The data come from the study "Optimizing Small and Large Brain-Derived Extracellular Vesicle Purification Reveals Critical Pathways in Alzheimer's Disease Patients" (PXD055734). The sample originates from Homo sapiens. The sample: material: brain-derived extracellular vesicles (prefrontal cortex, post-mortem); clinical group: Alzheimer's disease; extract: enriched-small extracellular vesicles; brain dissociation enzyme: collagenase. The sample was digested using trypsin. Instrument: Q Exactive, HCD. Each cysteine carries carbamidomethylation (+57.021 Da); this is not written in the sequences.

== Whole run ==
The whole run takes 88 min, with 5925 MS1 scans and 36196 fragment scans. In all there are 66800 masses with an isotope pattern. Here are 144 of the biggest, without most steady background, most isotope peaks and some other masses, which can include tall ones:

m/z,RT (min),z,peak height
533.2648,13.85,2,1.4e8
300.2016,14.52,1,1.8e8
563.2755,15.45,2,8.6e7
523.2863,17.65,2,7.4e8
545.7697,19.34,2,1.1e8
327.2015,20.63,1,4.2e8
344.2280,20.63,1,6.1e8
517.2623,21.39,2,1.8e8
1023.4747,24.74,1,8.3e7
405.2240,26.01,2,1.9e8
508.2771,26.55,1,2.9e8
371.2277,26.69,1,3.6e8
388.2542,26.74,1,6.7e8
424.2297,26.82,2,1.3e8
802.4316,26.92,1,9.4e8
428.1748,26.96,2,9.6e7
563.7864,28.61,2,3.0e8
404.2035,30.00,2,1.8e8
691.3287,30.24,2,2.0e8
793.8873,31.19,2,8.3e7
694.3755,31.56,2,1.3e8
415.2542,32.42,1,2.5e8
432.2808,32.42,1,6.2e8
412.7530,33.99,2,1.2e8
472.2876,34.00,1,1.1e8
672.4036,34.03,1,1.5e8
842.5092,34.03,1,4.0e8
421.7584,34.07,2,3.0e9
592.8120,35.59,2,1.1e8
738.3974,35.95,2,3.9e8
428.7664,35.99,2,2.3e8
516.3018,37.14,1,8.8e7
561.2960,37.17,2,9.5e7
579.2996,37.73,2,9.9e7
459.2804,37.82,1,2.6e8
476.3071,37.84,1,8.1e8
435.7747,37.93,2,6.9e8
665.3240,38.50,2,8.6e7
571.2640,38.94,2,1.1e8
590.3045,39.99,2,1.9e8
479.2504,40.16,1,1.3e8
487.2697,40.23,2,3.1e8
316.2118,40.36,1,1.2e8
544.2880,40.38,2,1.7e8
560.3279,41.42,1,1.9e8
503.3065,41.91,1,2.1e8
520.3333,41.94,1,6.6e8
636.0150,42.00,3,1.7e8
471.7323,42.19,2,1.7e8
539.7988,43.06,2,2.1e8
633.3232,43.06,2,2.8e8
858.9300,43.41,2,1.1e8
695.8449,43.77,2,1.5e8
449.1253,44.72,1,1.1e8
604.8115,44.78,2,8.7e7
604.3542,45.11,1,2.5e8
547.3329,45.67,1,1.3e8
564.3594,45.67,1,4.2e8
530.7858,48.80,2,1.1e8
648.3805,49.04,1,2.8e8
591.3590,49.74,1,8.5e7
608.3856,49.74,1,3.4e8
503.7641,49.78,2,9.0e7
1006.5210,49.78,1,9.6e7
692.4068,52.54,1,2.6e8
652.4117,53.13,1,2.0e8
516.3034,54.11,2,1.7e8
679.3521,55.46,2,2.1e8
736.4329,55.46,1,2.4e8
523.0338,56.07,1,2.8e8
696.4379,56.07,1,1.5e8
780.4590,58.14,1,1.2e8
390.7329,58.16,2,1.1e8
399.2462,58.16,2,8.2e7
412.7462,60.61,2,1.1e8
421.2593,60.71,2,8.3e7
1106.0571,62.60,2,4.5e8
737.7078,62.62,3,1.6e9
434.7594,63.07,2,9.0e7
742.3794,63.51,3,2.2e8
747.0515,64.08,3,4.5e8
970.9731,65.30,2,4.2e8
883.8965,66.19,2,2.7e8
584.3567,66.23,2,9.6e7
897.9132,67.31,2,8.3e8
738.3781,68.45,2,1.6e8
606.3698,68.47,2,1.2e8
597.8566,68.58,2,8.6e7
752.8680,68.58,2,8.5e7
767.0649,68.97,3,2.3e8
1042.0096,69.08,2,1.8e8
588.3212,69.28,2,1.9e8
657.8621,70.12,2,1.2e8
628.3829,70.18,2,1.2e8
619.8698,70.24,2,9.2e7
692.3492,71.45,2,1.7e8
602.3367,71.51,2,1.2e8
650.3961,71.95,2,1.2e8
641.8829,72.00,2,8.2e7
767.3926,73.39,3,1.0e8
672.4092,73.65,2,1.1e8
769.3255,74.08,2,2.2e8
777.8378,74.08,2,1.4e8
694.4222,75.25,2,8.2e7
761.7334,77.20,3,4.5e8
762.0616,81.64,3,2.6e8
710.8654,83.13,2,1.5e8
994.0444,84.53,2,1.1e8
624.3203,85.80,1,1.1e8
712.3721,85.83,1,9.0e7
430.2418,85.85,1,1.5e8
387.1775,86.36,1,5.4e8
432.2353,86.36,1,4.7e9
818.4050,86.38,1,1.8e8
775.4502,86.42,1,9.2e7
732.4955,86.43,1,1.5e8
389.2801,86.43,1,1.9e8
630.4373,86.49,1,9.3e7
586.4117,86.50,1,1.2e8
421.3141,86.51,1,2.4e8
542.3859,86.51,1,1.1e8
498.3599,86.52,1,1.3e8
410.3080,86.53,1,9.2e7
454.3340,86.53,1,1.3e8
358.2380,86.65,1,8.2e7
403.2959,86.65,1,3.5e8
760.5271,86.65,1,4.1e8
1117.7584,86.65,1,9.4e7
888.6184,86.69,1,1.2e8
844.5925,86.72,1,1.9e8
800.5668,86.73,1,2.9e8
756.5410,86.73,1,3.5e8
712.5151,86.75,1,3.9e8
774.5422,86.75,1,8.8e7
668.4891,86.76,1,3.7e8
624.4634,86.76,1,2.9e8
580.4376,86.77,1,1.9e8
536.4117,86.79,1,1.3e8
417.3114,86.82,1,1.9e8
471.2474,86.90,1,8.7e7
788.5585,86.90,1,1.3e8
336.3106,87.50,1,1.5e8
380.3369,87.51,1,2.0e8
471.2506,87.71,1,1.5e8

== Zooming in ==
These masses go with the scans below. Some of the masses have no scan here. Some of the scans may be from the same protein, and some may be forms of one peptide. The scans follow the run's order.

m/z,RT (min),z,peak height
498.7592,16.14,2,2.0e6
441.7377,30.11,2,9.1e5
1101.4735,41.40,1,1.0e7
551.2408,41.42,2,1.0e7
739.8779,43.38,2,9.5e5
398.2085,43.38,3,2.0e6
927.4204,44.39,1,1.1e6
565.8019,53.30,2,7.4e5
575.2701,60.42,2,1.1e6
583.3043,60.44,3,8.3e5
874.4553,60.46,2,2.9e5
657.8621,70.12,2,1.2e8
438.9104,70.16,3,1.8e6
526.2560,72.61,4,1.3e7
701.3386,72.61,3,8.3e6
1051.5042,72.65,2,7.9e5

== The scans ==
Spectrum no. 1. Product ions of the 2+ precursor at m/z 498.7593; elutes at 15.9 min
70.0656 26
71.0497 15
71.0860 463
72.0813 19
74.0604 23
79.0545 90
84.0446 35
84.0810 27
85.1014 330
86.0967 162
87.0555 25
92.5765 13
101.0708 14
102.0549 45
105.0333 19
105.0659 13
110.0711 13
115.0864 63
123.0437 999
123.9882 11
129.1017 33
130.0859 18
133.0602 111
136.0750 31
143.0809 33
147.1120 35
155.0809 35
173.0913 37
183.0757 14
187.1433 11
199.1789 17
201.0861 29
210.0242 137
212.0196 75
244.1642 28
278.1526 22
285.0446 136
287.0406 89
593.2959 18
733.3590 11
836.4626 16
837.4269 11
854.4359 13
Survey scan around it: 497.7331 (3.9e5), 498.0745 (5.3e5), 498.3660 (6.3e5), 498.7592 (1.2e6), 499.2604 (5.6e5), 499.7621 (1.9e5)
Peak identities: -
ID: no confident match

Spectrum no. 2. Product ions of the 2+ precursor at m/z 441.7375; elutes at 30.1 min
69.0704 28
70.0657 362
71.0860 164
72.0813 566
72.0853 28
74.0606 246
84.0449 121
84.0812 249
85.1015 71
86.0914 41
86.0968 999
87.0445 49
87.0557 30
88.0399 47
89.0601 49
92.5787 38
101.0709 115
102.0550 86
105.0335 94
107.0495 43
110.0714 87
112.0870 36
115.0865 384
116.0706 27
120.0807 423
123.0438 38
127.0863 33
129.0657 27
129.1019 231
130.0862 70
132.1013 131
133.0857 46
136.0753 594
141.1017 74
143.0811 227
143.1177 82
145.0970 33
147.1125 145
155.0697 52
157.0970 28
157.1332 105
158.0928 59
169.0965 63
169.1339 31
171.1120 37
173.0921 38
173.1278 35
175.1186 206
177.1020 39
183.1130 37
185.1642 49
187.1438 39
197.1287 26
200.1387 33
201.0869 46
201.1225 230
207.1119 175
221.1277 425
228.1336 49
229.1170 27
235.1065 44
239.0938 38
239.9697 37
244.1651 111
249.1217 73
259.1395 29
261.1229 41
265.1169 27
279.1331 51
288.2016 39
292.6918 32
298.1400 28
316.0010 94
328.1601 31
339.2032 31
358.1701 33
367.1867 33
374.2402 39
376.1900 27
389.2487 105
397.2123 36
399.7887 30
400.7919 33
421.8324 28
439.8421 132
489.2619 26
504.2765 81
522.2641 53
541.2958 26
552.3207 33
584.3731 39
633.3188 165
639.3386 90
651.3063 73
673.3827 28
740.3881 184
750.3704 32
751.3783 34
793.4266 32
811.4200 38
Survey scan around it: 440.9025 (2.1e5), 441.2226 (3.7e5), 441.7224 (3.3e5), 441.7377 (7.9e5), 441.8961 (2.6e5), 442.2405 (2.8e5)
Peak identities: y1 = 132.1013 | y4 = 552.3207 | y5 = 639.3386 | y6 = 740.3881 | y7 = 811.4200 | b2 = 143.0811 | b7 = 751.3783 | b7++ = 376.1900 | y7-H2O = 793.4266 | y7-H2O++ = 397.2123 | b7-H2O++ = 367.1867 | a2 = 115.0865 | T immonium = 74.0606 | L/I immonium = 86.0968 | R-NH3 immonium = 112.0870 | Y immonium = 136.0753
ID: AATSRYTL, toss-up

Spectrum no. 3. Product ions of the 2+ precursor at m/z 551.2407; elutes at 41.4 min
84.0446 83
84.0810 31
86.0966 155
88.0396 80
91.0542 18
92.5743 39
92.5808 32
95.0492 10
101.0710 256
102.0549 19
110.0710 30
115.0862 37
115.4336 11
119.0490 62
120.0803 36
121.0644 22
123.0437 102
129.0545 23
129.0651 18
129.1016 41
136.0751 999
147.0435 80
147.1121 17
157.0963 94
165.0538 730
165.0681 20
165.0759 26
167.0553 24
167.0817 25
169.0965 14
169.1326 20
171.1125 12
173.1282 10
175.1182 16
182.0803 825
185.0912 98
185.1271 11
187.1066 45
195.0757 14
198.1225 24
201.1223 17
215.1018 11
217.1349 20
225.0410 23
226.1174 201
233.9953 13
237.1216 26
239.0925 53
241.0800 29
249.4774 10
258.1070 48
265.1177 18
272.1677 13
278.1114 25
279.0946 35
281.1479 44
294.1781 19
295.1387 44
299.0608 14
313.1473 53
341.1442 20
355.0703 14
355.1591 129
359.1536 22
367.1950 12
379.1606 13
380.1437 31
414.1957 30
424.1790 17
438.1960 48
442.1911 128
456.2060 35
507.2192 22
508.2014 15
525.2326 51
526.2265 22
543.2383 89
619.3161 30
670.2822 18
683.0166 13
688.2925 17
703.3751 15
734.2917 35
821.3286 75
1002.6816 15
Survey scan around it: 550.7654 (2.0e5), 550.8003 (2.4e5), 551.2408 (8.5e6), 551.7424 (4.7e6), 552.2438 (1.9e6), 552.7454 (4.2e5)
Peak identities: y1 = 182.0803 | y2 = 281.1479 | b2 = 185.0912 | b3 = 313.1473 | b4 = 442.1911 | b5 = 543.2383 | b7 = 821.3286 | b2-H2O = 167.0817 | b3-H2O = 295.1387 | b4-H2O = 424.1790 | b5-H2O = 525.2326 | b6-H2O = 688.2925 | a2 = 157.0963 | a4 = 414.1957 | DV-CO internal = 187.1066 | PQ-CO internal = 198.1225 | DV internal = 215.1018 | PQ internal = 226.1174 | TY-CO internal = 237.1216 | QE internal = 258.1070 | TY internal = 265.1177 | YD internal = 279.0946 | QET-H2O internal = 341.1442 | PQE internal = 355.1591 | QET internal = 359.1536 | TYD internal = 380.1437 | PQET internal = 456.2060 | PQETYD internal = 734.2917 | E-H2O immonium = 84.0446 | D immonium = 88.0396 | Q immonium = 101.0710 | E immonium = 102.0549 | Y immonium = 136.0751
ID: SPQETYDVY, near certain

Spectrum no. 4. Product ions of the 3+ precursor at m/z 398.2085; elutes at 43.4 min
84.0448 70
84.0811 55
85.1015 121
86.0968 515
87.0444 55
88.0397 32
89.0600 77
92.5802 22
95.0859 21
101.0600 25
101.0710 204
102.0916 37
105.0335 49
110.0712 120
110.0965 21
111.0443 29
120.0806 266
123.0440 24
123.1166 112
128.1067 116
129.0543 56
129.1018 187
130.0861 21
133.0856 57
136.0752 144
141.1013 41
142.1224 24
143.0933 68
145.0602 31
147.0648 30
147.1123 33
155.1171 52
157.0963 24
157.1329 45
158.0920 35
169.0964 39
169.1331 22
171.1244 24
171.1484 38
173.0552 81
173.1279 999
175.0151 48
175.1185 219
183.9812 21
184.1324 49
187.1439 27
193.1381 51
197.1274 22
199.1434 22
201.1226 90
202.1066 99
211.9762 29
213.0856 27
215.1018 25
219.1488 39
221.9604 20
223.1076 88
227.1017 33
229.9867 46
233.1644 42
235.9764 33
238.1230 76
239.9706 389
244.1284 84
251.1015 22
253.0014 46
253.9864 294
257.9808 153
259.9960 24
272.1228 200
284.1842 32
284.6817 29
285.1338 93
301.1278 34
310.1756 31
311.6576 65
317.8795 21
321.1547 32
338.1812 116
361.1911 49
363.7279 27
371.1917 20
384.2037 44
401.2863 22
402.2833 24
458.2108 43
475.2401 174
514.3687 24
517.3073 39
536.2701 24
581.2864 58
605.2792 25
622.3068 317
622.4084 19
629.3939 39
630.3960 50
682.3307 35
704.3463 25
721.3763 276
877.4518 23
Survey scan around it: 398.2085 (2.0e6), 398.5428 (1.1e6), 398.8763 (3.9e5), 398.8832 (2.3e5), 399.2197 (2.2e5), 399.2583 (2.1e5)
Peak identities: y1 = 175.1185 | y2 = 338.1812 | y3 = 475.2401 | y3++ = 238.1230 | y4 = 622.3068 | y4++ = 311.6576 | y5 = 721.3763 | y5++ = 361.1911 | b2 = 201.1226 | y1-NH3 = 158.0920 | y2-NH3 = 321.1547 | y3-NH3 = 458.2108 | y4-NH3 = 605.2792 | y5-NH3 = 704.3463 | a2 = 173.1279 | VDG internal = 272.1228 | VDGV internal = 371.1917 | VFH internal = 384.2037 | D immonium = 88.0397 | H immonium = 110.0712 | F immonium = 120.0806 | Y immonium = 136.0752
ID: TVDGVVFHYR, near certain

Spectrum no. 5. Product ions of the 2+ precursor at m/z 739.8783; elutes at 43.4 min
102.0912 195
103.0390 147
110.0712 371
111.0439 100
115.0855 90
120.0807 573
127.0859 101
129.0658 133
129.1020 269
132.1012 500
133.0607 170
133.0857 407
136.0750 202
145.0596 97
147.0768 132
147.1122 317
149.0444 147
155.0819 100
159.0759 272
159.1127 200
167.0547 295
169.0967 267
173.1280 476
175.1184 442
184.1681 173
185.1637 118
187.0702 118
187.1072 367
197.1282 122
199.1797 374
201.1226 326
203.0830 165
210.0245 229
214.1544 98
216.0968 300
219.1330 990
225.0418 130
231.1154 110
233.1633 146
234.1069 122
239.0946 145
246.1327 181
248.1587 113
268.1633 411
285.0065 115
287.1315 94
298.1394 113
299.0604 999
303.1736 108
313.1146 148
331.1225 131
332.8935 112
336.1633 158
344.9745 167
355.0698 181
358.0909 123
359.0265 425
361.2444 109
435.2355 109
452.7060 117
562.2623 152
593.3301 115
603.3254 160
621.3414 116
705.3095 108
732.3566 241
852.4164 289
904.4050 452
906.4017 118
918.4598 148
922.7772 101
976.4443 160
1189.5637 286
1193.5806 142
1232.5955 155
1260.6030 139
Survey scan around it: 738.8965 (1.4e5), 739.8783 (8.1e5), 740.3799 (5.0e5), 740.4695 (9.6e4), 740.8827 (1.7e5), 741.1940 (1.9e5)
Peak identities: y1 = 132.1012 | y2 = 219.1330 | y12 = 1193.5806 | b2 = 187.1072 | b6 = 621.3414 | b9 = 918.4598 | b12 = 1189.5637 | b13 = 1260.6030 | y2-H2O = 201.1226 | b2-H2O = 169.0967 | b3-H2O = 268.1633 | b6-H2O = 603.3254 | a2 = 159.1127 | PEA internal = 298.1394 | GDAS internal = 331.1225 | PTH internal = 336.1633 | VPTH internal = 435.2355 | PTHPE internal = 562.2623 | H immonium = 110.0712
ID: VSVPTHPEAVGDASL, near certain

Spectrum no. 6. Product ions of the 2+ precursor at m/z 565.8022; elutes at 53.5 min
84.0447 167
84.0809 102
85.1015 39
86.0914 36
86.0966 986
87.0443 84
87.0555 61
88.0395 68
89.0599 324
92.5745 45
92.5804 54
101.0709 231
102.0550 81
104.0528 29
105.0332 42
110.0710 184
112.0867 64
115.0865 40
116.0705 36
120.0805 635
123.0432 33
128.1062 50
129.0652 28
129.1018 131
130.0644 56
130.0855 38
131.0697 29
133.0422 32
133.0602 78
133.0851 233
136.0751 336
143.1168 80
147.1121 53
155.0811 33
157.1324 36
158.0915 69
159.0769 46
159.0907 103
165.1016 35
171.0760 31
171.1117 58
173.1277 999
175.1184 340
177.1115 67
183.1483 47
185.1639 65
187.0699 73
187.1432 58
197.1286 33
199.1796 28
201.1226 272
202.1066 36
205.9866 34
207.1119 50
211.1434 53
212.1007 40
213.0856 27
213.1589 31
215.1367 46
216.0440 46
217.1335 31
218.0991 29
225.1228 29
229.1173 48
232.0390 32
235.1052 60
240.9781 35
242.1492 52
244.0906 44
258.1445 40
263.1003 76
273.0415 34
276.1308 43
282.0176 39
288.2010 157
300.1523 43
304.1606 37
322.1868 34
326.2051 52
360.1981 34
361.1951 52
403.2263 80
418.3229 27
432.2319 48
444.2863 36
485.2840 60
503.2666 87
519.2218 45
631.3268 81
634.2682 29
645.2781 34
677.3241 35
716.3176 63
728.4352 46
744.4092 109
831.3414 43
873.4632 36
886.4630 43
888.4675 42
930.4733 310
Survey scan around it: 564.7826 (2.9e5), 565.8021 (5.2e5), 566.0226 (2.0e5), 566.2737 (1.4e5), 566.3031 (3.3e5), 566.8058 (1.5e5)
Peak identities: y1 = 175.1184 | y2 = 361.1951 | y3 = 432.2319 | y4 = 503.2666 | y5 = 631.3268 | y6 = 744.4092 | y7 = 873.4632 | y8 = 930.4733 | b2 = 201.1226 | b3 = 258.1445 | y1-NH3 = 158.0915 | a2 = 173.1277 | GEL internal = 300.1523 | E-H2O immonium = 84.0447 | L/I immonium = 86.0966 | Q immonium = 101.0709 | E immonium = 102.0550 | R-NH3 immonium = 112.0867 | W immonium = 159.0907
ID: TVGELQAAWR, near certain

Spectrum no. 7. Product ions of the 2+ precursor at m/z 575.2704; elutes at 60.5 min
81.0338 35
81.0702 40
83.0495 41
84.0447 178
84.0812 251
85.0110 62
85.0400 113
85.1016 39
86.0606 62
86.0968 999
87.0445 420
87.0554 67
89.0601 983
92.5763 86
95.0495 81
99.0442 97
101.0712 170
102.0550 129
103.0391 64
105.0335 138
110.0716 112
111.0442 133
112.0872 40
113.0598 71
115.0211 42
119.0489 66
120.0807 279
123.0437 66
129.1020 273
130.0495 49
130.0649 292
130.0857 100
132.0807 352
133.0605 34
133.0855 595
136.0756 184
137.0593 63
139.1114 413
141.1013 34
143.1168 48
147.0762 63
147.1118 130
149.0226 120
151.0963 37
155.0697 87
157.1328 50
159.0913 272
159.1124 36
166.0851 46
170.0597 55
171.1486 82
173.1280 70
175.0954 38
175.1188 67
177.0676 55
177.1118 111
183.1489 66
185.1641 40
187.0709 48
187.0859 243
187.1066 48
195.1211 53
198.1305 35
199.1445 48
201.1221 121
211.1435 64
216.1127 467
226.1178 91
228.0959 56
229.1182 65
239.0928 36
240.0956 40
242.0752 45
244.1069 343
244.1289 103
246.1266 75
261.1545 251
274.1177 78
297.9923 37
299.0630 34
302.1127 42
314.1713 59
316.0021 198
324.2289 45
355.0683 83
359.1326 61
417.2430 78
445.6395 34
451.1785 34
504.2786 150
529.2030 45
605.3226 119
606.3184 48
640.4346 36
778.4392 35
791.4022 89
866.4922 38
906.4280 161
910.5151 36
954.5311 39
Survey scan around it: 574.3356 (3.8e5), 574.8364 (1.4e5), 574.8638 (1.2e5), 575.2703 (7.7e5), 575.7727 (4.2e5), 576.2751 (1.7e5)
Peak identities: y1 = 147.1118 | y2 = 261.1545 | y4 = 417.2430 | y5 = 504.2786 | y6 = 605.3226 | y7 = 791.4022 | y8 = 906.4280 | b2 = 244.1069 | b3 = 359.1326 | y1-H2O = 129.1020 | y1-NH3 = 130.0857 | y2-NH3 = 244.1289 | a2 = 216.1127 | K-NH3 immonium = 84.0812 | N immonium = 87.0554 | W immonium = 159.0913
ID: GWDWTSGVNK, near certain

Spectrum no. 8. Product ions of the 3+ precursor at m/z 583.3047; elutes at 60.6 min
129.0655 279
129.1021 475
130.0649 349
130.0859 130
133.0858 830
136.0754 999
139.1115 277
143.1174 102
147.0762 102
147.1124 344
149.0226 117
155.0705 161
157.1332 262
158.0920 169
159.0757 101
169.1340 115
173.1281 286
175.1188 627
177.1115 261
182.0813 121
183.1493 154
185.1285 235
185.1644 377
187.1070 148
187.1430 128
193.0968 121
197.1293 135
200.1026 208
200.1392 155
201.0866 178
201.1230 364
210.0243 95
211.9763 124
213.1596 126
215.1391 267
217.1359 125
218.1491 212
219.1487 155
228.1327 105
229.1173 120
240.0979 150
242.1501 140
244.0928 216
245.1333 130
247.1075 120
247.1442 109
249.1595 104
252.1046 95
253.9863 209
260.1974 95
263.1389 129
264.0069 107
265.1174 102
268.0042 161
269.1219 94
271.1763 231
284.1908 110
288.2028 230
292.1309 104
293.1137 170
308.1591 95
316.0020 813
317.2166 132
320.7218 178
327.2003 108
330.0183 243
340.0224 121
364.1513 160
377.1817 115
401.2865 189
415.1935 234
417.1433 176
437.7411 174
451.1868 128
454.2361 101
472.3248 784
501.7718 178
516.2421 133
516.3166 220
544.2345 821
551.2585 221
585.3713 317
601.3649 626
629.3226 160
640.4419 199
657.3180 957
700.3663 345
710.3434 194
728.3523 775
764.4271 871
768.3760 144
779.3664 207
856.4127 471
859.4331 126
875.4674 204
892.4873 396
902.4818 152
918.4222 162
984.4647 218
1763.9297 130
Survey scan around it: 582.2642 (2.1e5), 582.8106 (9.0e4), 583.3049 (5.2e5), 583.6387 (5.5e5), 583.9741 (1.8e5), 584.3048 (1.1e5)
Peak identities: y1 = 175.1188 | y2 = 288.2028 | y3 = 401.2865 | y4 = 472.3248 | y5 = 601.3649 | y6 = 764.4271 | y7 = 892.4873 | b3 = 415.1935 | b4 = 544.2345 | b5 = 657.3180 | b6 = 728.3523 | b7 = 856.4127 | b8 = 984.4647 | y1-NH3 = 158.0920 | y2-NH3 = 271.1763 | y7-NH3 = 875.4674 | y7-H2O++ = 437.7411 | y8-H2O++ = 501.7718 | b2-NH3 = 269.1219 | b6-H2O = 710.3434 | a4 = 516.2421 | a5 = 629.3226 | YEA internal = 364.1513 | Y immonium = 136.0754
ID: EREELAQQYEAILR, near certain

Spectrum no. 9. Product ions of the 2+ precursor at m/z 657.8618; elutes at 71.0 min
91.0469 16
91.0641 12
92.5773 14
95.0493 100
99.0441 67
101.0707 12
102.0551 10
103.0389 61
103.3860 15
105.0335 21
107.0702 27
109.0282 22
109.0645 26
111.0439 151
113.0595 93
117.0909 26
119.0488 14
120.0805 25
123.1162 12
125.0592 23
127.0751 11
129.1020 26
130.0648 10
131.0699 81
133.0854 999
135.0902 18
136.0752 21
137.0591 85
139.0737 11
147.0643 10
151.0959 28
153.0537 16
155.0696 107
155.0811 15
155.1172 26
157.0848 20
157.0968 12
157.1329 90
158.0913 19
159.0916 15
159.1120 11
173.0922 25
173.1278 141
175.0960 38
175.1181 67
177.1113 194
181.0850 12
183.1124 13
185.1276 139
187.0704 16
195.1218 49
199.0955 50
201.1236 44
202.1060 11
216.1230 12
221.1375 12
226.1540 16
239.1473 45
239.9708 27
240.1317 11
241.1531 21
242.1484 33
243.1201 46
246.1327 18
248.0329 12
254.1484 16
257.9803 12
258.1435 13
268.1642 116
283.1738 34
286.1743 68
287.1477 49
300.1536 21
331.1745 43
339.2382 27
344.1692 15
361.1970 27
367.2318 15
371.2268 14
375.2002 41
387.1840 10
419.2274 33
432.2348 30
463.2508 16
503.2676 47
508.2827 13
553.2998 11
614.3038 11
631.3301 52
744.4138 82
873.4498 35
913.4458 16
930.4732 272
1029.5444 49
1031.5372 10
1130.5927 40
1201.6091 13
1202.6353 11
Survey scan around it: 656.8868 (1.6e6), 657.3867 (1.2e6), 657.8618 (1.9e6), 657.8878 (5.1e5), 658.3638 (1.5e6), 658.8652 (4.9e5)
Against scan 6, the neutral mass is about 184.12 Da heavier. Shared peaks include that scan's y1, y2, y3, y4, y5, y6, y7 and y8.
Peak identities: y1 = 175.1181 | y2 = 361.1970 | y3 = 432.2348 | y4 = 503.2676 | y5 = 631.3301 | y6 = 744.4138 | y7 = 873.4498 | y8 = 930.4732 | y9 = 1029.5444 | y10 = 1130.5927 | y11 = 1201.6091 | b2 = 185.1276 | b3 = 286.1743 | y1-NH3 = 158.0913 | y2-NH3 = 344.1692 | y5-NH3 = 614.3038 | y8-NH3 = 913.4458 | b3-H2O = 268.1642 | b4-H2O = 367.2318 | b6-H2O = 553.2998 | a2 = 157.1329 | TVG-H2O internal = 240.1317 | TVG internal = 258.1435 | GEL internal = 300.1536 | TVGE internal = 387.1840 | Q immonium = 101.0707 | E immonium = 102.0551 | W immonium = 159.0916
ID: LATVGELQAAWR, near certain

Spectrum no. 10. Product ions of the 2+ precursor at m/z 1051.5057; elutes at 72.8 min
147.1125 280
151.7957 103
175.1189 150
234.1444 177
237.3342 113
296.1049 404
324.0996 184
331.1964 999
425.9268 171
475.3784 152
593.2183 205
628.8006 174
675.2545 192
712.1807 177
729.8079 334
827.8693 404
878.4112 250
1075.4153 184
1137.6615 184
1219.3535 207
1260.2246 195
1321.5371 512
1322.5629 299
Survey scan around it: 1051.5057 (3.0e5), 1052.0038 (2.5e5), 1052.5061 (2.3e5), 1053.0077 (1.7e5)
Peak identities: y1 = 147.1125 | y2 = 234.1444 | y3 = 331.1964 | b2 = 324.0996 | b5 = 675.2545 | b9 = 1075.4153 | b11 = 1321.5371 | b12++ = 729.8079 | b14-H2O++ = 827.8693 | a2 = 296.1049
ID: CYVDHLDGDVFHLTVPSK, very likely

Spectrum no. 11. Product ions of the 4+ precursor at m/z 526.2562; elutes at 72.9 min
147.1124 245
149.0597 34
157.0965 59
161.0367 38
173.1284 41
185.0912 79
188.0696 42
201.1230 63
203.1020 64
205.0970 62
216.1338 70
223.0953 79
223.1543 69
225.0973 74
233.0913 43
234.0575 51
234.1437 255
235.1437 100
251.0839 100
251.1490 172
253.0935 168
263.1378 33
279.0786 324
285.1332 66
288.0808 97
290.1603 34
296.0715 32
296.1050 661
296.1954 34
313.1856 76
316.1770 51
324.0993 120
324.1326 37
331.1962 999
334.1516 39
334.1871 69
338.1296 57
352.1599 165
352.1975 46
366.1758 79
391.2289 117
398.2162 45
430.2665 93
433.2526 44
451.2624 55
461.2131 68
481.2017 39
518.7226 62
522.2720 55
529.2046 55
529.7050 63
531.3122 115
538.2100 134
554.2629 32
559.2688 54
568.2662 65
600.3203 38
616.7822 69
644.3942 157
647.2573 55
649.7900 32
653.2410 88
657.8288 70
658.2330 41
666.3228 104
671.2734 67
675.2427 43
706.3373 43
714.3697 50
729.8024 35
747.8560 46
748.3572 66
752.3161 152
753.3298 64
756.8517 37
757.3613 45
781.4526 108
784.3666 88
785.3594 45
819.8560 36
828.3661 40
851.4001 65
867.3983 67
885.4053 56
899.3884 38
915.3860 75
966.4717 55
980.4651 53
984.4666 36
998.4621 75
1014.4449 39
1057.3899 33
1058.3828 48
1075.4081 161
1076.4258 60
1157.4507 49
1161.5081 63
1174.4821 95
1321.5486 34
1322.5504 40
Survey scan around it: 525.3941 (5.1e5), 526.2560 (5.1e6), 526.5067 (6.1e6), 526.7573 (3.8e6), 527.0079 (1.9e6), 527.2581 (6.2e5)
Same neutral mass as scan 10, in a different charge state and at about the same time. The peaks in common include scan 10's b2, b5, b9, b11, b12++, y1, y2 and y3.
Peak identities: y1 = 147.1124 | y2 = 234.1437 | y3 = 331.1962 | y4 = 430.2665 | y5 = 531.3122 | y6 = 644.3942 | y7 = 781.4526 | y7++ = 391.2289 | y11++ = 600.3203 | y12++ = 657.8288 | y13++ = 714.3697 | y14+++ = 522.2720 | b2 = 324.0993 | b5 = 675.2427 | b5++ = 338.1296 | b9 = 1075.4081 | b9++ = 538.2100 | b10 = 1174.4821 | b11 = 1321.5486 | b12++ = 729.8024 | y2-H2O = 216.1338 | y3-H2O = 313.1856 | y3-H2O++ = 157.0965 | b9-H2O = 1057.3899 | b9-H2O++ = 529.2046 | a2 = 296.1050 | a5 = 647.2573 | TV-CO internal = 173.1284 | PS internal = 185.0912 | TV internal = 201.1230 | HL-CO internal = 223.1543 | DH-CO internal = 225.0973 | YV-CO internal = 235.1437 | HL internal = 251.1490 | DH internal = 253.0935 | YV internal = 263.1378 | FH internal = 285.1332 | DGD internal = 288.0808 | HLT-H2O internal = 334.1871 | VDH internal = 352.1599 | HLT internal = 352.1975 | DHL internal = 366.1758 | FHL internal = 398.2162 | HLTV internal = 451.2624 | DHLD internal = 481.2017 | b9-H2O++ M+1 = 529.7050 | b11 M+1 = 1322.5504
ID: CYVDHLDGDVFHLTVPSK, near certain

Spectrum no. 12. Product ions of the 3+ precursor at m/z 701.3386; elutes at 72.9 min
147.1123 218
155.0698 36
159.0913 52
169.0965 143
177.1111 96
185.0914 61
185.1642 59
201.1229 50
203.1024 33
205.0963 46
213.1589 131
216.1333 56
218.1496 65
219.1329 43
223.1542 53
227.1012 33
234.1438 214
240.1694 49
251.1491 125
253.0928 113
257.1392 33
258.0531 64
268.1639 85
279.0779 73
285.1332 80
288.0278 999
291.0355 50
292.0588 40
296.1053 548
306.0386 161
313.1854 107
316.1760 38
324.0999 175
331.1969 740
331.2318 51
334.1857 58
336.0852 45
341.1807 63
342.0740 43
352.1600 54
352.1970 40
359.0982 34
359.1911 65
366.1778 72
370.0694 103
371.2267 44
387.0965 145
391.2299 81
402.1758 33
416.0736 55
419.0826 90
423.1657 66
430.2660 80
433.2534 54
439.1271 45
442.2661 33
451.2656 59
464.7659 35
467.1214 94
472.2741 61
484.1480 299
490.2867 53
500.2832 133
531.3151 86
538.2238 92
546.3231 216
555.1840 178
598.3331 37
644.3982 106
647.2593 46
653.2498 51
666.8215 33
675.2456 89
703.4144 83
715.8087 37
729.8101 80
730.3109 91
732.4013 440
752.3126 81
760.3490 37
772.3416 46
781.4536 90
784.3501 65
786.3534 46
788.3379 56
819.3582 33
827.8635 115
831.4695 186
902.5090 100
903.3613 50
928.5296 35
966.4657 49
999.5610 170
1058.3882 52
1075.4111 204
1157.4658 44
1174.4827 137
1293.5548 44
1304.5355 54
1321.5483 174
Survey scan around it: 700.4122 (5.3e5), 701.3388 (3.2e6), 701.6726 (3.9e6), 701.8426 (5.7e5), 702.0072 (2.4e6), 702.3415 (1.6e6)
The same neutral mass as scan 11, at another charge and at about the same time. The peaks in common include scan 11's y1, y2, y3, y4, y5, y6, y7 and y7++.
Peak identities: y1 = 147.1123 | y2 = 234.1438 | y3 = 331.1969 | y4 = 430.2660 | y5 = 531.3151 | y6 = 644.3982 | y7 = 781.4536 | y7++ = 391.2299 | y8 = 928.5296 | y8++ = 464.7659 | b2 = 324.0999 | b3 = 423.1657 | b5 = 675.2456 | b6 = 788.3379 | b7 = 903.3613 | b9 = 1075.4111 | b10 = 1174.4827 | b11 = 1321.5483 | b12++ = 729.8101 | b13++ = 786.3534 | y2-H2O = 216.1333 | y3-H2O = 313.1854 | b14-H2O++ = 827.8635 | a2 = 296.1053 | a5 = 647.2593 | a11 = 1293.5548 | HLT-H2O internal = 334.1857 | VDH internal = 352.1600 | HLT internal = 352.1970 | DHL internal = 366.1778 | HLTV internal = 451.2656 | b12++ M+1 = 730.3109
ID: CYVDHLDGDVFHLTVPSK, near certain

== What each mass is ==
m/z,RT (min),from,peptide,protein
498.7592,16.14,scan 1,unassigned,-
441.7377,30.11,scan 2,AATSRYTL (only a guess),"VCAN, if the peptide is right"
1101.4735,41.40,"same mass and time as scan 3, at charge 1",SPQETYDVY,VCAN
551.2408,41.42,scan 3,SPQETYDVY,VCAN
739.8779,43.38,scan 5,VSVPTHPEAVGDASL,VCAN
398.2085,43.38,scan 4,TVDGVVFHYR,VCAN
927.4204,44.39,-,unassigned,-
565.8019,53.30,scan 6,TVGELQAAWR,VCAN
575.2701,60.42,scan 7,GWDWTSGVNK,FOLR2
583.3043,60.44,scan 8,EREELAQQYEAILR,SV2A
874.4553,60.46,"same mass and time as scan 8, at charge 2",EREELAQQYEAILR,SV2A
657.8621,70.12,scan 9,LATVGELQAAWR,VCAN
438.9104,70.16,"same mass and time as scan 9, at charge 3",LATVGELQAAWR,VCAN
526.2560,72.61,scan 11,CYVDHLDGDVFHLTVPSK,VCAN
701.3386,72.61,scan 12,CYVDHLDGDVFHLTVPSK,VCAN
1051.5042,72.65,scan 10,CYVDHLDGDVFHLTVPSK,VCAN

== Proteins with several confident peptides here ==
- Scans 3, 4, 5, 6, 9, 10, 11 and 12: 6 peptides of Versican core protein (VCAN, P13611). These scans cover residues 101-115, 146-155, 234-260 and 277-288 of its 3396 residues. Scan 2 may belong here too.